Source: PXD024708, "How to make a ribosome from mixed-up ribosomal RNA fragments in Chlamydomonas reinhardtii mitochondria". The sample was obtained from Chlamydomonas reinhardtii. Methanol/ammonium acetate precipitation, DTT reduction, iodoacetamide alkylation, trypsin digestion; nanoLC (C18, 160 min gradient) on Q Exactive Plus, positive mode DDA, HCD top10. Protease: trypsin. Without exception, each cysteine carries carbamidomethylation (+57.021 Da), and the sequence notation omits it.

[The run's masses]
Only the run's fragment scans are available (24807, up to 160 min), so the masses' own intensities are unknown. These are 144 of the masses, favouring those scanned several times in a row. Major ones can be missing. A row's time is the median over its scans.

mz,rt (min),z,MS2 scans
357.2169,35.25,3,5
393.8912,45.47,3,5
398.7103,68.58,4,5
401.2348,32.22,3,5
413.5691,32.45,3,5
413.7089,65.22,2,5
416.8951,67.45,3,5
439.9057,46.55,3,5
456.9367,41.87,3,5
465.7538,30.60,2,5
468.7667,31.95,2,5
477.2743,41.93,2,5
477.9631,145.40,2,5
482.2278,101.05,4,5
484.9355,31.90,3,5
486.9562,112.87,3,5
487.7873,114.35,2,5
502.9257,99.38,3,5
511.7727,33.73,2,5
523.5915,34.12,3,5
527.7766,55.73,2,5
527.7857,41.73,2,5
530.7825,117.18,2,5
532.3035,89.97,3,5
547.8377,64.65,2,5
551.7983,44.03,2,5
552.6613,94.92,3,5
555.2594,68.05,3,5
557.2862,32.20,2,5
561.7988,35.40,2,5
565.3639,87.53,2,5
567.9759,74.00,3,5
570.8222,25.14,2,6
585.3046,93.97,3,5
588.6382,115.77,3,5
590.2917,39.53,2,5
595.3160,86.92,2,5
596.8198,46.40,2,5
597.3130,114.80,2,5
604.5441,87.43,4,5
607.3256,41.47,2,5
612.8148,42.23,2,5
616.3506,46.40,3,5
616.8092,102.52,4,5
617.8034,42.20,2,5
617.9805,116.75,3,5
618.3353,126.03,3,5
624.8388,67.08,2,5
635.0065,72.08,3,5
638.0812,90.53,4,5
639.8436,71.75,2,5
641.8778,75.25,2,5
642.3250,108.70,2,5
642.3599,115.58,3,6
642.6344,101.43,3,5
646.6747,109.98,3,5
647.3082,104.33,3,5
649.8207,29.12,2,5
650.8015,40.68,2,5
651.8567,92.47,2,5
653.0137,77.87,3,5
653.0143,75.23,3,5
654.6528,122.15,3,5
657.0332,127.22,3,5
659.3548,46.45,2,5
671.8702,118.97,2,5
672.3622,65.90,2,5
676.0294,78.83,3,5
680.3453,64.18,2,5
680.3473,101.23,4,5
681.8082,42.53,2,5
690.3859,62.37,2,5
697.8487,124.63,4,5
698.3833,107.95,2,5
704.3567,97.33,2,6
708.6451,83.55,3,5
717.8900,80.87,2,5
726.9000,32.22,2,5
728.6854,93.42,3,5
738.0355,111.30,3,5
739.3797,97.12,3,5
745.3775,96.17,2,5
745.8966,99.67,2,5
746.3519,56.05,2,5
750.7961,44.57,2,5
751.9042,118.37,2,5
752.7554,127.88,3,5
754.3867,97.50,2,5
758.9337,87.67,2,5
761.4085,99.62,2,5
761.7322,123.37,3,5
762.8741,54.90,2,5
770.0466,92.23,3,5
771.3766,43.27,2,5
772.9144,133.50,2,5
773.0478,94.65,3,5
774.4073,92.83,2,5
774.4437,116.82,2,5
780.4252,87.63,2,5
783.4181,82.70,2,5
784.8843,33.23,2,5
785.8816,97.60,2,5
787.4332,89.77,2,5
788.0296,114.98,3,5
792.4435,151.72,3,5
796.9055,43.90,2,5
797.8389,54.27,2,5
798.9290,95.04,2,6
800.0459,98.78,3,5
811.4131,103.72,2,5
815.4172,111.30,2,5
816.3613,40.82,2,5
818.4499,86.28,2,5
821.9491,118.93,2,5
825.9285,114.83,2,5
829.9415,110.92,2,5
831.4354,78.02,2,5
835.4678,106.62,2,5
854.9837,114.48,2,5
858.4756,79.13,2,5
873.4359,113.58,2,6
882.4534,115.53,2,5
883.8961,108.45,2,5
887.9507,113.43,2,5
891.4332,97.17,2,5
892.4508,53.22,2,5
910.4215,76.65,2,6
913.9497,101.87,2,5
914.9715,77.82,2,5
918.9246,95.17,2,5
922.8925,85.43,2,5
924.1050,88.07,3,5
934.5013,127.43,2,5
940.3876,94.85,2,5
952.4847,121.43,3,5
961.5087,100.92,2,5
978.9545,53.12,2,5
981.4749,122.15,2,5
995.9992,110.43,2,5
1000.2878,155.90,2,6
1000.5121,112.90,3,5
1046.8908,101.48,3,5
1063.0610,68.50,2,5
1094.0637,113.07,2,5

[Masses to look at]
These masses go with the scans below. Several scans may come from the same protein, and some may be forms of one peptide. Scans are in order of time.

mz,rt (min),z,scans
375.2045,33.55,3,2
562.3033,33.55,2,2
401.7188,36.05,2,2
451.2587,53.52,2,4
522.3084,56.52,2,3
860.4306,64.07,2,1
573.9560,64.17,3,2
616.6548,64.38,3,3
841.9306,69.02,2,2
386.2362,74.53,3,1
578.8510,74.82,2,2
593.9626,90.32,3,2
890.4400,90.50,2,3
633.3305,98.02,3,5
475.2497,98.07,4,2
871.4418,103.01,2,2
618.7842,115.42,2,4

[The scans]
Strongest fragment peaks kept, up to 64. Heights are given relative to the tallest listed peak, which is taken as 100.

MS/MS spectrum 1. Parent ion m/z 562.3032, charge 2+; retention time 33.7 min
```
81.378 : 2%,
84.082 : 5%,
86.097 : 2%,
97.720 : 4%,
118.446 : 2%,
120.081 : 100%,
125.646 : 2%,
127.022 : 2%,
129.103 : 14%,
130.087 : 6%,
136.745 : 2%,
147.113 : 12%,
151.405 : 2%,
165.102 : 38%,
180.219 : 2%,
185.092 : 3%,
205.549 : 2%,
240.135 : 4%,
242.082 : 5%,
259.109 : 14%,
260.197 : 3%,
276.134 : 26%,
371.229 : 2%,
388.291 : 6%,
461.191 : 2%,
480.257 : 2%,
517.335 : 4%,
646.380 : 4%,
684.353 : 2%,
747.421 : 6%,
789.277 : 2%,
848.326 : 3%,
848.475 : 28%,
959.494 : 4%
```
Peaks accounted for: 147.113 (y1+); 260.197 (y2+); 388.291 (y3+); 517.335 (y4+); 646.380 (y5+); 747.421 (y6+); 848.475 (y7+); 276.134 (b2+); 129.103 (y1-H2O+); 130.087 (y1-NH3+); 480.257 (y8-NH3++); 259.109 (b2-NH3+); 371.229 (EKL internal); 461.191 (TTEE internal); 84.082 (imm. K-NH3); 86.097 (imm. L/I); 120.081 (imm. F)
Match: FQTTEEKLK
ID confidence: confident
Other possibilities: nothing close
Source protein: Uncharacterized protein (CHLRE_10g417700v5, A8ID84)

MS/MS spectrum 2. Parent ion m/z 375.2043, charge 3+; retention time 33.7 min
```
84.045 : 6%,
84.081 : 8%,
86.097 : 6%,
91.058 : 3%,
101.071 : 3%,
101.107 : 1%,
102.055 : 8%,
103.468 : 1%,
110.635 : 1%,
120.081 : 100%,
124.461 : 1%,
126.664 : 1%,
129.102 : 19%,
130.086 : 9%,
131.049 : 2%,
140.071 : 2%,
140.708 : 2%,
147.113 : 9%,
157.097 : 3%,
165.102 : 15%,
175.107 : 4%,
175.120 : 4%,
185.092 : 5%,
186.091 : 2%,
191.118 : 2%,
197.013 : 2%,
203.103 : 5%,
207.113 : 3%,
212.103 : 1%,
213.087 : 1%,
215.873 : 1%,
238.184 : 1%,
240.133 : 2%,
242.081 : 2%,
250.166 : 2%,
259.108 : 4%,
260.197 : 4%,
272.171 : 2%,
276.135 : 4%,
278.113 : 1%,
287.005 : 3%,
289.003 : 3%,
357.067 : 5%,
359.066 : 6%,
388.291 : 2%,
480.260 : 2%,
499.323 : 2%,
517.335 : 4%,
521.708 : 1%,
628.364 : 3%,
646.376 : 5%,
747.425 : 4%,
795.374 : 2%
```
Same neutral mass as scan 1, in a different charge state and at about the same time. The peaks in common include scan 1's b2+, y1+, y2+, y3+, y4+, y5+ and y6+.
Peaks accounted for: 147.113 (y1+); 260.197 (y2+); 388.291 (y3+); 517.335 (y4+); 646.376 (y5+); 747.425 (y6+); 276.135 (b2+); 129.102 (y1-H2O+); 130.086 (y1-NH3+); 499.323 (y4-H2O+); 250.166 (y4-H2O++); 628.364 (y5-H2O+); 480.260 (y8-NH3++); 259.108 (b2-NH3+); 175.107 (TT-CO internal); 185.092 (TT-H2O internal); 203.103 (TT internal); 84.045 (imm. E-H2O); 84.081 (imm. K-NH3); 86.097 (imm. L/I); 101.071 (imm. Q); 101.107 (imm. K); 102.055 (imm. E); 120.081 (imm. F)
Match: FQTTEEKLK
ID confidence: confident
Other possibilities: nothing close
Source protein: Uncharacterized protein (CHLRE_10g417700v5, A8ID84)

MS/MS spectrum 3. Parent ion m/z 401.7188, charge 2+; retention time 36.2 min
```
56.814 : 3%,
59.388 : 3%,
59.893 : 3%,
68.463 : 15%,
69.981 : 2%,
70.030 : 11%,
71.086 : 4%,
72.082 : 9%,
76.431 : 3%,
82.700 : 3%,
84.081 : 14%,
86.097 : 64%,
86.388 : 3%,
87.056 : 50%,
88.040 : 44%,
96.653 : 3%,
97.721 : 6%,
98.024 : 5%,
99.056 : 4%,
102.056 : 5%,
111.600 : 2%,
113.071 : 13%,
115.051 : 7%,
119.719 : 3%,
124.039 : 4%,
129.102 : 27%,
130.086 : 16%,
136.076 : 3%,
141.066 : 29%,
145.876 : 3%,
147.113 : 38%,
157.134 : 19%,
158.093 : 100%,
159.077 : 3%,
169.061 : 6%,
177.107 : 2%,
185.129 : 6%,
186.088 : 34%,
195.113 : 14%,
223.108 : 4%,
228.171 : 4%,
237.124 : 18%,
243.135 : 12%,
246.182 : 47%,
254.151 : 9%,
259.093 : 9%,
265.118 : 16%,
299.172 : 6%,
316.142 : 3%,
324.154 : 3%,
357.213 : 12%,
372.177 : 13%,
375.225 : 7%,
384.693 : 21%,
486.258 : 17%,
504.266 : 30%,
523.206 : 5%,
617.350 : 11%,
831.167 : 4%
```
Peaks accounted for: 147.113 (y1+); 246.182 (y2+); 375.225 (y3+); 504.266 (y4+); 617.350 (y5+); 186.088 (b2+); 299.172 (b3+); 129.102 (y1-H2O+); 130.086 (y1-NH3+); 228.171 (y2-H2O+); 357.213 (y3-H2O+); 486.258 (y4-H2O+); 169.061 (b2-NH3+); 87.056 (a1+); 158.093 (a2+); 157.134 (AL-CO internal); 185.129 (AL internal); 243.135 (LE internal); 259.093 (EE internal); 372.177 (LEE internal); 72.082 (imm. V); 84.081 (imm. K-NH3); 86.097 (imm. L/I); 102.056 (imm. E)
Match: NALEEVK
ID confidence: confident
Other possibilities: nothing close
Source protein: Uncharacterized protein (CHLRE_10g417700v5, A8ID84)

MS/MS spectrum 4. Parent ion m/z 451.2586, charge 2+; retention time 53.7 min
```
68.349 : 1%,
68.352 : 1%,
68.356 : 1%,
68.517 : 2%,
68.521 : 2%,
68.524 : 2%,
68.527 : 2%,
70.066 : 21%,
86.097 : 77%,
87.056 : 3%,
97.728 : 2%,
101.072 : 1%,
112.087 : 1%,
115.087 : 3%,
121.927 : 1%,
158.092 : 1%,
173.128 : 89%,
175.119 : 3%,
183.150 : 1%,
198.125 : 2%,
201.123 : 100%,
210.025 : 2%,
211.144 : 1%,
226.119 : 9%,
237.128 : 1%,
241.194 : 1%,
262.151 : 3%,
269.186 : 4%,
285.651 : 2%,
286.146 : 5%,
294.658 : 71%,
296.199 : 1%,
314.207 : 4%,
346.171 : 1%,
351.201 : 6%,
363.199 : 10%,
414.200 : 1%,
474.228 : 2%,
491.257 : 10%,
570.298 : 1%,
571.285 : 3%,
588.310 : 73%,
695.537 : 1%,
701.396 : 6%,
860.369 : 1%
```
Peaks accounted for: 175.119 (y1+); 262.151 (y2+); 363.199 (y3+); 491.257 (y4+); 588.310 (y5+); 294.658 (y5++); 701.396 (y6+); 351.201 (y6++); 201.123 (b2+); 314.207 (b3+); 158.092 (y1-NH3+); 346.171 (y3-NH3+); 474.228 (y4-NH3+); 237.128 (y4-H2O++); 570.298 (y5-H2O+); 571.285 (y5-NH3+); 285.651 (y5-H2O++); 286.146 (y5-NH3++); 296.199 (b3-H2O+); 173.128 (a2+); 183.150 (LP-CO internal); 198.125 (PQ-CO internal); 211.144 (LP internal); 226.119 (PQ internal); 414.200 (PQTS internal); 70.066 (imm. P); 86.097 (imm. L/I); 101.072 (imm. Q); 112.087 (imm. R-NH3)
Match: SLLPQTSR
ID confidence: confident
Other possibilities: nothing close
Source protein: Uncharacterized protein (CHLRE_10g417700v5, A8ID84)

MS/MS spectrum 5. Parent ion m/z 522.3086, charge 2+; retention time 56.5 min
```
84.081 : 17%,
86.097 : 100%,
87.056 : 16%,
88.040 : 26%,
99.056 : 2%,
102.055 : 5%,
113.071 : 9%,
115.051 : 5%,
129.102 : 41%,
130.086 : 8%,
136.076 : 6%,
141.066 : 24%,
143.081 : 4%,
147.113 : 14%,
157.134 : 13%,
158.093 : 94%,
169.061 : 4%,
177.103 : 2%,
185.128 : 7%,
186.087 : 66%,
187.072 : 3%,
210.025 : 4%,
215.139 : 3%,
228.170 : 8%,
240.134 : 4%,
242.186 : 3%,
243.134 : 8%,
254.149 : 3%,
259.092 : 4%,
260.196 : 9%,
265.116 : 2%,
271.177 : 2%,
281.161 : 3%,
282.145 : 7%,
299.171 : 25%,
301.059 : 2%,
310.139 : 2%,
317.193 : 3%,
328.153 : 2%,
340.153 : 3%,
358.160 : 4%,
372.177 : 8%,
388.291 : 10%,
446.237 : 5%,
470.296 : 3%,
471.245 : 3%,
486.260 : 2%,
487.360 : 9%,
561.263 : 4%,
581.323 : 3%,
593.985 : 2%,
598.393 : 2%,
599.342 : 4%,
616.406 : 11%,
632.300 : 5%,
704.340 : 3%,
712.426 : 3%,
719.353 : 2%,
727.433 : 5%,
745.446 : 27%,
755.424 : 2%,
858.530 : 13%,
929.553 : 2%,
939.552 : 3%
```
Compared with scan 3, this peptide measures about 241.18 Da heavier. The peaks in common include that scan's b2+, b3+ and y1+. Moved by the same mass: scan 3's y2+ to 487.360 (y4+ here), y3+ to 616.406 (y5+ here), y4+ to 745.446 (y6+ here), y5+ to 858.530 (y7+ here).
Peaks accounted for: 147.113 (y1+); 260.196 (y2+); 388.291 (y3+); 487.360 (y4+); 616.406 (y5+); 745.446 (y6+); 858.530 (y7+); 186.087 (b2+); 299.171 (b3+); 129.102 (y1-H2O+); 130.086 (y1-NH3+); 242.186 (y2-H2O+); 598.393 (y5-H2O+); 727.433 (y6-H2O+); 169.061 (b2-NH3+); 281.161 (b3-H2O+); 282.145 (b3-NH3+); 87.056 (a1+); 158.093 (a2+); 271.177 (a3+); 157.134 (AL-CO internal); 185.128 (AL internal); 215.139 (LE-CO internal); 228.170 (VK internal); 243.134 (LE internal); 259.092 (EE internal); 340.153 (EEV-H2O internal); 358.160 (EEV internal); 372.177 (LEE internal); 470.296 (EVKL internal); 471.245 (LEEV internal); 84.081 (imm. K-NH3); 86.097 (imm. L/I); 102.055 (imm. E)
Match: NALEEVKLK
ID confidence: confident
Other possibilities: nothing close
Source protein: Uncharacterized protein (CHLRE_10g417700v5, A8ID84)
Probable co-eluting peptide: YGKPETLAAADEAAR, charge 3, m/z 521.60; its peaks: 317.193 (y3+); 446.237 (b4+); 561.263 (y5+); 632.300 (y6+)

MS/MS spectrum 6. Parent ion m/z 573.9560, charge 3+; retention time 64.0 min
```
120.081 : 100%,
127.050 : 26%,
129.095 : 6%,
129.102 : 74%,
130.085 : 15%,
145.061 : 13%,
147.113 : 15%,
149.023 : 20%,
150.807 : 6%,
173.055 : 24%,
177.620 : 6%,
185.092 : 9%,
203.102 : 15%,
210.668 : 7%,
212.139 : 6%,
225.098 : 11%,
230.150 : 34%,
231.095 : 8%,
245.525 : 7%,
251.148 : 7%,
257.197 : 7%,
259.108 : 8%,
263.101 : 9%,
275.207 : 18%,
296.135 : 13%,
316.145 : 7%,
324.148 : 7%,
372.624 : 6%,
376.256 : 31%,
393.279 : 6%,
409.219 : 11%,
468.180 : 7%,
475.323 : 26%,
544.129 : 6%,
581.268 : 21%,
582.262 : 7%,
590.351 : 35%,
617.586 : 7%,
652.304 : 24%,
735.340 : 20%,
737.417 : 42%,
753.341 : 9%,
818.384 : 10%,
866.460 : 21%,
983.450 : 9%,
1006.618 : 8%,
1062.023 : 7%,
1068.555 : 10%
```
Peaks accounted for: 147.113 (y1+); 275.207 (y2+); 376.256 (y3+); 475.323 (y4+); 590.351 (y5+); 737.417 (y6+); 866.460 (y7+); 1068.555 (y9+); 173.055 (b2+); 468.180 (b5+); 581.268 (b6+); 652.304 (b7+); 983.450 (b10+); 129.102 (y1-H2O+); 130.085 (y1-NH3+); 257.197 (y2-H2O+); 735.340 (b8-H2O+); 145.061 (a2+); 185.092 (TT-H2O internal); 203.102 (TT internal); 212.139 (TK-H2O internal); 225.098 (SH internal); 230.150 (TK internal); 231.095 (TE internal); 251.148 (HL internal); 263.101 (FD internal); 296.135 (ASH internal); 409.219 (ASHL internal); 120.081 (imm. F)
Match: GDASHLATTEFDVTKK
ID confidence: confident
Other possibilities: nothing close
Source protein: Uncharacterized protein (CHLRE_10g417700v5, A8ID84)

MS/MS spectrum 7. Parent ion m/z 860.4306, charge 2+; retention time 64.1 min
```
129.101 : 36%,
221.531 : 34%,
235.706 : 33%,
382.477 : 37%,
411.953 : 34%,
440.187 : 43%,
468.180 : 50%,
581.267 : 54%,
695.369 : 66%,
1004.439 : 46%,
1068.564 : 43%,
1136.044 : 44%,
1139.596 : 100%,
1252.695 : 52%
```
The same neutral mass as scan 6, at another charge and at about the same time. Shared peaks include that scan's b5+, b6+ and y9+.
Peaks accounted for: 1068.564 (y9+); 1139.596 (y10+); 1252.695 (y11+); 695.369 (y12++); 468.180 (b5+); 581.267 (b6+); 129.101 (y1-H2O+); 440.187 (a5+)
Match: GDASHLATTEFDVTKK
ID confidence: probable
Other possibilities: nothing close
Source protein: Uncharacterized protein (CHLRE_10g417700v5, A8ID84)

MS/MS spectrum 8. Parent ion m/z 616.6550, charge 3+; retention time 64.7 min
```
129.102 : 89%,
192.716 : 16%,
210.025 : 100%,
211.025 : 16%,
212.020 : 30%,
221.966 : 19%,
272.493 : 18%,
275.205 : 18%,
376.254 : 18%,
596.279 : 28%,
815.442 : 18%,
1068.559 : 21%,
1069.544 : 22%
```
Relative to scan 6, the neutral mass is about 128.10 Da heavier. Shared peaks include that scan's y2+, y3+ and y9+. Moved by the same mass: scan 6's b5+ to 596.279 (b6+ here).
Peaks accounted for: 275.205 (y2+); 376.254 (y3+); 1068.559 (y9+); 596.279 (b6+); 129.102 (y1-H2O+)
Match: KGDASHLATTEFDVTKK
ID confidence: probable
Other possibilities: nothing close
Source protein: Uncharacterized protein (CHLRE_10g417700v5, A8ID84)

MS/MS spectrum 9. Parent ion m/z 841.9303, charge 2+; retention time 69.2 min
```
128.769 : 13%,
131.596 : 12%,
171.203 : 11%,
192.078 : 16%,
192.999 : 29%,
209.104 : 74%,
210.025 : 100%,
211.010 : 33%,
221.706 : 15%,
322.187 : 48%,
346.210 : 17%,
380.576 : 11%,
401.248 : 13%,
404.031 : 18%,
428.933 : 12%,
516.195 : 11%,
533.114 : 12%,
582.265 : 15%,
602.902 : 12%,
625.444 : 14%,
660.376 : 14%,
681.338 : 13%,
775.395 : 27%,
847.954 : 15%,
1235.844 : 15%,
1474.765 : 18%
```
Peaks accounted for: 346.210 (y3+); 660.376 (y7+); 775.395 (y8+); 1474.765 (y14+); 209.104 (b2+); 322.187 (b3+); 582.265 (b5+); 681.338 (b6+)
Match: AHLMEVQVN(+0.98)GGTVAQK
ID confidence: probable
Other possibilities: nothing close
Source protein: Uncharacterized protein (CHLRE_10g417700v5, A8ID84)

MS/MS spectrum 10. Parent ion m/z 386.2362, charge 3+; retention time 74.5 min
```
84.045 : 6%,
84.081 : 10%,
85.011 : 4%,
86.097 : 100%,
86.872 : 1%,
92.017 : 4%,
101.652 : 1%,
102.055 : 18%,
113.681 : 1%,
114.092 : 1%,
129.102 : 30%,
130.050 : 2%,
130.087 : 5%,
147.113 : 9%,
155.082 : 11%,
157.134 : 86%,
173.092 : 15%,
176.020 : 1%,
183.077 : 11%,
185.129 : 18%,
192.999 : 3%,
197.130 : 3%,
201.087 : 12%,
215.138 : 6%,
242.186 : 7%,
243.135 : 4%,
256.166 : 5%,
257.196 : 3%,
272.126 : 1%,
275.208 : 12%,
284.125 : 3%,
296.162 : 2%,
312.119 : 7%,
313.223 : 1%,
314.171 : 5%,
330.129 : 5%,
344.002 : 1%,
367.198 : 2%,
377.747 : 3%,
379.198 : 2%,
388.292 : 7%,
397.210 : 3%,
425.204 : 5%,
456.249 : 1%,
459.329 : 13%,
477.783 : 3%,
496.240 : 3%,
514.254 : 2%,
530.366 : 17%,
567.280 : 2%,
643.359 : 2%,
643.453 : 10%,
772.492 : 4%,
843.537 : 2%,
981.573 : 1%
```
Peaks accounted for: 147.113 (y1+); 275.208 (y2+); 388.292 (y3+); 459.329 (y4+); 530.366 (y5+); 643.453 (y6+); 772.492 (y7+); 843.537 (y8+); 185.129 (b2+); 314.171 (b3+); 514.254 (b5+); 129.102 (y1-H2O+); 130.087 (y1-NH3+); 257.196 (y2-H2O+); 377.747 (y7-H2O++); 477.783 (y9-H2O++); 296.162 (b3-H2O+); 367.198 (b4-H2O+); 496.240 (b5-H2O+); 157.134 (a2+); 173.092 (EA-CO internal); 183.077 (EA-H2O internal); 201.087 (EA internal); 215.138 (IE-CO internal); 242.186 (LK internal); 243.135 (IE internal); 256.166 (LAA internal); 312.119 (EAE-H2O internal); 313.223 (ALK internal); 330.129 (EAE internal); 84.045 (imm. E-H2O); 84.081 (imm. K-NH3); 86.097 (imm. L/I); 102.055 (imm. E)
Match: AIEAELAALKK
ID confidence: confident
Other possibilities: nothing close
Source protein: Uncharacterized protein (CHLRE_10g417700v5, A8ID84)

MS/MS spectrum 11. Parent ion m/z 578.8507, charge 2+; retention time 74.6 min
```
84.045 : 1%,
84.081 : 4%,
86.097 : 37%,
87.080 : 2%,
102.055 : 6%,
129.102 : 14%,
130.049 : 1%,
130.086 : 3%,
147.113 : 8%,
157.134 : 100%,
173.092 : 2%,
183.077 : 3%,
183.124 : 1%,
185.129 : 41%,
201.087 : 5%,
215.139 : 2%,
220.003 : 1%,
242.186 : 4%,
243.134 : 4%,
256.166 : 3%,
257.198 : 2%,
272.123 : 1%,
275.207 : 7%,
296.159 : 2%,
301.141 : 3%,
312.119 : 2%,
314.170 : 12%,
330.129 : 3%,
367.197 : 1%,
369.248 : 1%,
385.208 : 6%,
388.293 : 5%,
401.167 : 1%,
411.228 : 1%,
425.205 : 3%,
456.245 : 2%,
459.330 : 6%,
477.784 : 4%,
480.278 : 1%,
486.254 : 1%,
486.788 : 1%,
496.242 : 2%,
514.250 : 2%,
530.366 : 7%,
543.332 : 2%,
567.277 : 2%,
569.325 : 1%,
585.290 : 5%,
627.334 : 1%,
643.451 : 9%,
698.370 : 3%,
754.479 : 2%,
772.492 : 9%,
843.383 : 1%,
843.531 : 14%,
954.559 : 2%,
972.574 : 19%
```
Same neutral mass as scan 10, at another charge and at about the same time. The peaks in common include scan 10's y1+, y2+, y3+, y4+, y5+, y6+, y7+ and y8+.
Peaks accounted for: 147.113 (y1+); 275.207 (y2+); 388.293 (y3+); 459.330 (y4+); 530.366 (y5+); 643.451 (y6+); 772.492 (y7+); 843.531 (y8+); 972.574 (y9+); 486.788 (y9++); 543.332 (y10++); 185.129 (b2+); 314.170 (b3+); 385.208 (b4+); 514.250 (b5+); 627.334 (b6+); 698.370 (b7+); 129.102 (y1-H2O+); 130.086 (y1-NH3+); 257.198 (y2-H2O+); 754.479 (y7-H2O+); 954.559 (y9-H2O+); 477.784 (y9-H2O++); 296.159 (b3-H2O+); 367.197 (b4-H2O+); 496.242 (b5-H2O+); 157.134 (a2+); 486.254 (a5+); 173.092 (EA-CO internal); 183.077 (EA-H2O internal); 201.087 (EA internal); 215.139 (IE-CO internal); 242.186 (LK internal); 243.134 (IE internal); 256.166 (LAA internal); 312.119 (EAE-H2O internal); 330.129 (EAE internal); 369.248 (LAAL internal); 84.045 (imm. E-H2O); 84.081 (imm. K-NH3); 86.097 (imm. L/I); 102.055 (imm. E)
Match: AIEAELAALKK
ID confidence: confident
Other possibilities: nothing close
Source protein: Uncharacterized protein (CHLRE_10g417700v5, A8ID84)

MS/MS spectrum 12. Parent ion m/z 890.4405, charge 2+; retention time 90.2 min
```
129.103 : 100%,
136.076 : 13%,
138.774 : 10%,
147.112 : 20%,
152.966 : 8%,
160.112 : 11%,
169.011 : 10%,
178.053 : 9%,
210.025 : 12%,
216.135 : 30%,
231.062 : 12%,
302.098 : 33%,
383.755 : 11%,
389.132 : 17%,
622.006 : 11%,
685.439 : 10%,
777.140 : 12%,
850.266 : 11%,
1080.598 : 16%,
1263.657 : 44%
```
Peaks accounted for: 147.112 (y1+); 1263.657 (y11+); 231.062 (b2+); 302.098 (b3+); 389.132 (b4+); 129.103 (y1-H2O+); 136.076 (imm. Y)
Match: DDASKPVHLTAFMGYK
ID confidence: probable
Other possibilities: nothing close
Source protein: Uncharacterized protein (CHLRE_10g417700v5, A8ID84)

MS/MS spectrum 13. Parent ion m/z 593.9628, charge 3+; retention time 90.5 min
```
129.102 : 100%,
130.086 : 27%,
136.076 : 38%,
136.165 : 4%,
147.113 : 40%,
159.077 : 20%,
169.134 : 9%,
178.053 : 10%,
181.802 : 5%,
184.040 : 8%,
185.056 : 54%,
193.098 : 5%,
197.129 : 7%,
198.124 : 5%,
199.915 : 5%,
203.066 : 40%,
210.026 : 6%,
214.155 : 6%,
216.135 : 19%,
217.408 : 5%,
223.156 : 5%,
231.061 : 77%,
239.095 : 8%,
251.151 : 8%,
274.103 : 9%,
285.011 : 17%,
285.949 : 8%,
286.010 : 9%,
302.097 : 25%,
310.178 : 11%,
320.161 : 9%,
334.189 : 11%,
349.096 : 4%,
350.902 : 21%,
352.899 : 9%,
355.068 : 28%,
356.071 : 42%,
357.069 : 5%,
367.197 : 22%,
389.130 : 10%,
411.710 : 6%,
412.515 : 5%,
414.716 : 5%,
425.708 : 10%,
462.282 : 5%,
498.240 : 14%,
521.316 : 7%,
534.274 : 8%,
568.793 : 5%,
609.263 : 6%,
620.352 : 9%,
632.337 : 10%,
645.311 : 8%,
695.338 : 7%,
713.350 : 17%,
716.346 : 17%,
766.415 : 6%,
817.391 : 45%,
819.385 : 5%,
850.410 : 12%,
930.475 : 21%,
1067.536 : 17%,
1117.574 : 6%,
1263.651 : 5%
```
The same neutral mass as scan 12, at another charge and at about the same time. Recurring here: scan 12's b2+, b3+, b4+, y1+ and y11+.
Peaks accounted for: 147.113 (y1+); 310.178 (y2+); 367.197 (y3+); 498.240 (y4+); 645.311 (y5+); 716.346 (y6+); 817.391 (y7+); 930.475 (y8+); 1067.536 (y9+); 534.274 (y9++); 1263.651 (y11+); 632.337 (y11++); 231.061 (b2+); 302.097 (b3+); 389.130 (b4+); 713.350 (b7+); 850.410 (b8+); 425.708 (b8++); 129.102 (y1-H2O+); 130.086 (y1-NH3+); 766.415 (y14-H2O++); 695.338 (b7-H2O+); 1117.574 (b11-H2O+); 203.066 (a2+); 274.103 (a3+); 159.077 (AS internal); 169.134 (PV-CO internal); 197.129 (PV internal); 198.124 (SK-H2O internal); 216.135 (SK internal); 223.156 (HL-CO internal); 251.151 (HL internal); 320.161 (TAF internal); 334.189 (PVH internal); 462.282 (KPVH internal); 136.076 (imm. Y)
Match: DDASKPVHLTAFMGYK
ID confidence: confident
Other possibilities: nothing close
Source protein: Uncharacterized protein (CHLRE_10g417700v5, A8ID84)

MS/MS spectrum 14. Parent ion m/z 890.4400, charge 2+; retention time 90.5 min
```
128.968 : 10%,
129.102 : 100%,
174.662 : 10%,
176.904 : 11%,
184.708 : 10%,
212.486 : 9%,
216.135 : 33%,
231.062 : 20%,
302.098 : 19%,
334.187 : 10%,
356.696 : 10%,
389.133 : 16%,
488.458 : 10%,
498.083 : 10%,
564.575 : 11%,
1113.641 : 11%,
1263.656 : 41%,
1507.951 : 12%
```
The same precursor as scan 12 and at about the same time. The peaks in common include that scan's b2+, b3+, b4+ and y11+.
Peaks accounted for: 1263.656 (y11+); 231.062 (b2+); 302.098 (b3+); 389.133 (b4+); 129.102 (y1-H2O+); 334.187 (PVH internal)
Match: DDASKPVHLTAFMGYK
ID confidence: probable
Other possibilities: nothing close
Source protein: Uncharacterized protein (CHLRE_10g417700v5, A8ID84)

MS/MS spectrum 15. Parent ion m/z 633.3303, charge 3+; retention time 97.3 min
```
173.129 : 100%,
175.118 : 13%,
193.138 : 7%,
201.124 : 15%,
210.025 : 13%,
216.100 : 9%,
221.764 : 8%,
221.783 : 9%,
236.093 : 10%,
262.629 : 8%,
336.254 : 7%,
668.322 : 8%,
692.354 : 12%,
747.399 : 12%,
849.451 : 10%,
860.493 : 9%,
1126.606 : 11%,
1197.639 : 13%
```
Peaks accounted for: 175.118 (y1+); 747.399 (y6+); 860.493 (y7+); 1126.606 (y9+); 1197.639 (y10+); 692.354 (y11++); 849.451 (y14++); 201.124 (b2+); 173.129 (a2+); 216.100 (NT internal)
Match: SLNTVWAEHLSEEVKR
ID confidence: probable
Other possibilities: nothing close
Source protein: Uncharacterized protein (CHLRE_10g417700v5, A8ID84)

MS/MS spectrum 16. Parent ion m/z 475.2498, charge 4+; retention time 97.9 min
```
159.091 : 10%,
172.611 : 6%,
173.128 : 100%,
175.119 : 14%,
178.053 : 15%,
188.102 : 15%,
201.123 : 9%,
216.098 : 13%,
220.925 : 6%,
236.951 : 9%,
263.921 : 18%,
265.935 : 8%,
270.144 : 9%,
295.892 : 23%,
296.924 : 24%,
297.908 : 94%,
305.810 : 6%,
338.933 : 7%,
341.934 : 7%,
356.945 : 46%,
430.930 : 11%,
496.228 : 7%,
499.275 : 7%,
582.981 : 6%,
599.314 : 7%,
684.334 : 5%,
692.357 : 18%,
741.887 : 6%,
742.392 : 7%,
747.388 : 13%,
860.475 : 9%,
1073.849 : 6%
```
Same neutral mass as scan 15, in a different charge state. Shared peaks include that scan's b2+, y1+, y7+ and y11++.
Peaks accounted for: 175.119 (y1+); 860.475 (y7+); 499.275 (y8++); 599.314 (y10++); 692.357 (y11++); 741.887 (y12++); 201.123 (b2+); 684.334 (b12++); 173.128 (a2+); 159.091 (imm. W); 742.392 (y12++ 13C)
Match: SLNTVWAEHLSEEVKR
ID confidence: confident
Other possibilities: nothing close
Source protein: Uncharacterized protein (CHLRE_10g417700v5, A8ID84)

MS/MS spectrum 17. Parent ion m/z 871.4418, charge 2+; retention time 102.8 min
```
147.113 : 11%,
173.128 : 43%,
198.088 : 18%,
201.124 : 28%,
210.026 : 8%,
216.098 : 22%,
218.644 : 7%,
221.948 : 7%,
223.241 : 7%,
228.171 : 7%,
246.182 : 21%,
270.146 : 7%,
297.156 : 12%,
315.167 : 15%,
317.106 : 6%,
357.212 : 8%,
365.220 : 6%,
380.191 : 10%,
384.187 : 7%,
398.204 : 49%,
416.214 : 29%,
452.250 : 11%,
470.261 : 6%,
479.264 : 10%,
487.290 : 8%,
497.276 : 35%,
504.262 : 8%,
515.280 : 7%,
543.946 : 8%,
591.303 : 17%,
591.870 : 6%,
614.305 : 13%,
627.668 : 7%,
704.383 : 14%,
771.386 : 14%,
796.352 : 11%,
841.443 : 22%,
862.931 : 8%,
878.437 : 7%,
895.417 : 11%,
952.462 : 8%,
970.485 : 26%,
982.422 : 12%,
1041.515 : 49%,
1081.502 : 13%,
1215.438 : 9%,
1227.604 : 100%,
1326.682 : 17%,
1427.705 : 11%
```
Relative to scan 15, the neutral mass is about 156.10 Da lighter. Recurring here: that scan's b2+. Shifted by that mass, divided by the ion's charge: that scan's y6+ to 591.303 (y5+ here), y7+ to 704.383 (y6+ here), y9+ to 970.485 (y8+ here), y11++ to 614.305 (y10++ here), y14++ to 771.386 (y13++ here).
Peaks accounted for: 147.113 (y1+); 246.182 (y2+); 504.262 (y4+); 591.303 (y5+); 704.383 (y6+); 841.443 (y7+); 970.485 (y8+); 1041.515 (y9+); 1227.604 (y10+); 614.305 (y10++); 1326.682 (y11+); 1427.705 (y12+); 771.386 (y13++); 201.124 (b2+); 315.167 (b3+); 416.214 (b4+); 515.280 (b5+); 228.171 (y2-H2O+); 357.212 (y3-H2O+); 297.156 (b3-H2O+); 398.204 (b4-H2O+); 497.276 (b5-H2O+); 173.128 (a2+); 487.290 (a5+); 862.931 (p-NH3++); 198.088 (NT-H2O internal); 216.098 (NT internal); 380.191 (EHL internal)
Match: SLNTVWAEHLSEEVK
ID confidence: confident
Other possibilities: nothing close
Source protein: Uncharacterized protein (CHLRE_10g417700v5, A8ID84)

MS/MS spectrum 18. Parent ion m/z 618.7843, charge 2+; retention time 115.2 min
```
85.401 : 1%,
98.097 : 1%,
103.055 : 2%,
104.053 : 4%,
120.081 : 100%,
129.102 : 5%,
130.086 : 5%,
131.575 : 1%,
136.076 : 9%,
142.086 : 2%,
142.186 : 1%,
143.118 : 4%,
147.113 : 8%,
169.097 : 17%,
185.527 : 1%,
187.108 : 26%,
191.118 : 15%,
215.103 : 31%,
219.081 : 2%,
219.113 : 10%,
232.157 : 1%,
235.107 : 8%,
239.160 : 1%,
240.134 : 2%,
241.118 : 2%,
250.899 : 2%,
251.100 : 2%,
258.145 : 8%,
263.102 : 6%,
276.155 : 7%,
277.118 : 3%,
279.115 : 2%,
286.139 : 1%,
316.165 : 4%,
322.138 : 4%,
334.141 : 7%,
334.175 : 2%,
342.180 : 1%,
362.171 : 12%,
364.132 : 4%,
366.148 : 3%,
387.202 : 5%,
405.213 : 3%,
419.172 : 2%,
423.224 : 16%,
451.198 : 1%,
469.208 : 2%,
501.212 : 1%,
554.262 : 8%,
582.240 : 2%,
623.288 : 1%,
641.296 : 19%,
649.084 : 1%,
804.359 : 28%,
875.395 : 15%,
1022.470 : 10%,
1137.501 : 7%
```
Peaks accounted for: 147.113 (y1+); 276.155 (y2+); 423.224 (y3+); 554.262 (y4+); 641.296 (y5+); 804.359 (y6+); 875.395 (y7+); 1022.470 (y8+); 1137.501 (y9+); 215.103 (b2+); 362.171 (b3+); 129.102 (y1-H2O+); 130.086 (y1-NH3+); 258.145 (y2-H2O+); 405.213 (y3-H2O+); 623.288 (y5-H2O+); 187.108 (a2+); 334.175 (a3+); 191.118 (FA-CO internal); 219.081 (SM internal); 219.113 (FA internal); 235.107 (AY internal); 251.100 (YS internal); 263.102 (DF internal); 277.118 (FE internal); 279.115 (MF internal); 322.138 (AYS internal); 334.141 (DFA internal); 366.148 (SMF internal); 469.208 (FAYS internal); 104.053 (imm. M); 120.081 (imm. F); 136.076 (imm. Y)
Match: VDFAYSMFEK
ID confidence: confident
Other possibilities: nothing close
Source protein: Uncharacterized protein (CHLRE_10g417700v5, A8ID84)

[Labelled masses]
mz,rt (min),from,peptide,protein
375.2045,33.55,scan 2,FQTTEEKLK,Uncharacterized protein (A8ID84)
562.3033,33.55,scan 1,FQTTEEKLK,Uncharacterized protein (A8ID84)
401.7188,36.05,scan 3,NALEEVK,Uncharacterized protein (A8ID84)
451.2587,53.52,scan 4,SLLPQTSR,Uncharacterized protein (A8ID84)
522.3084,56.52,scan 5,NALEEVKLK,Uncharacterized protein (A8ID84)
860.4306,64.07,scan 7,GDASHLATTEFDVTKK,Uncharacterized protein (A8ID84)
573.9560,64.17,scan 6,GDASHLATTEFDVTKK,Uncharacterized protein (A8ID84)
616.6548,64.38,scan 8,KGDASHLATTEFDVTKK,Uncharacterized protein (A8ID84)
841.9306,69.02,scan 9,AHLMEVQVN(+0.98)GGTVAQK,Uncharacterized protein (A8ID84)
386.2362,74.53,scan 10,AIEAELAALKK,Uncharacterized protein (A8ID84)
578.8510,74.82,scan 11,AIEAELAALKK,Uncharacterized protein (A8ID84)
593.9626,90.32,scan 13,DDASKPVHLTAFMGYK,Uncharacterized protein (A8ID84)
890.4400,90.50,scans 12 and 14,DDASKPVHLTAFMGYK,Uncharacterized protein (A8ID84)
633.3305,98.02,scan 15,SLNTVWAEHLSEEVKR,Uncharacterized protein (A8ID84)
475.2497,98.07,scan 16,SLNTVWAEHLSEEVKR,Uncharacterized protein (A8ID84)
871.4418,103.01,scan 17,SLNTVWAEHLSEEVK,Uncharacterized protein (A8ID84)
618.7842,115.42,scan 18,VDFAYSMFEK,Uncharacterized protein (A8ID84)

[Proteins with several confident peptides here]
- Scans 1, 2, 3, 4, 5, 6, 7, 8, 9, 10, 11, 12, 13, 14, 15, 16, 17 and 18: 12 peptides of Uncharacterized protein (CHLRE_10g417700v5, A8ID84). These scans cover residues 35-50, 101-116, 143-153, 176-201, 288-304, 342-358 and 371-379 of its 386 residues.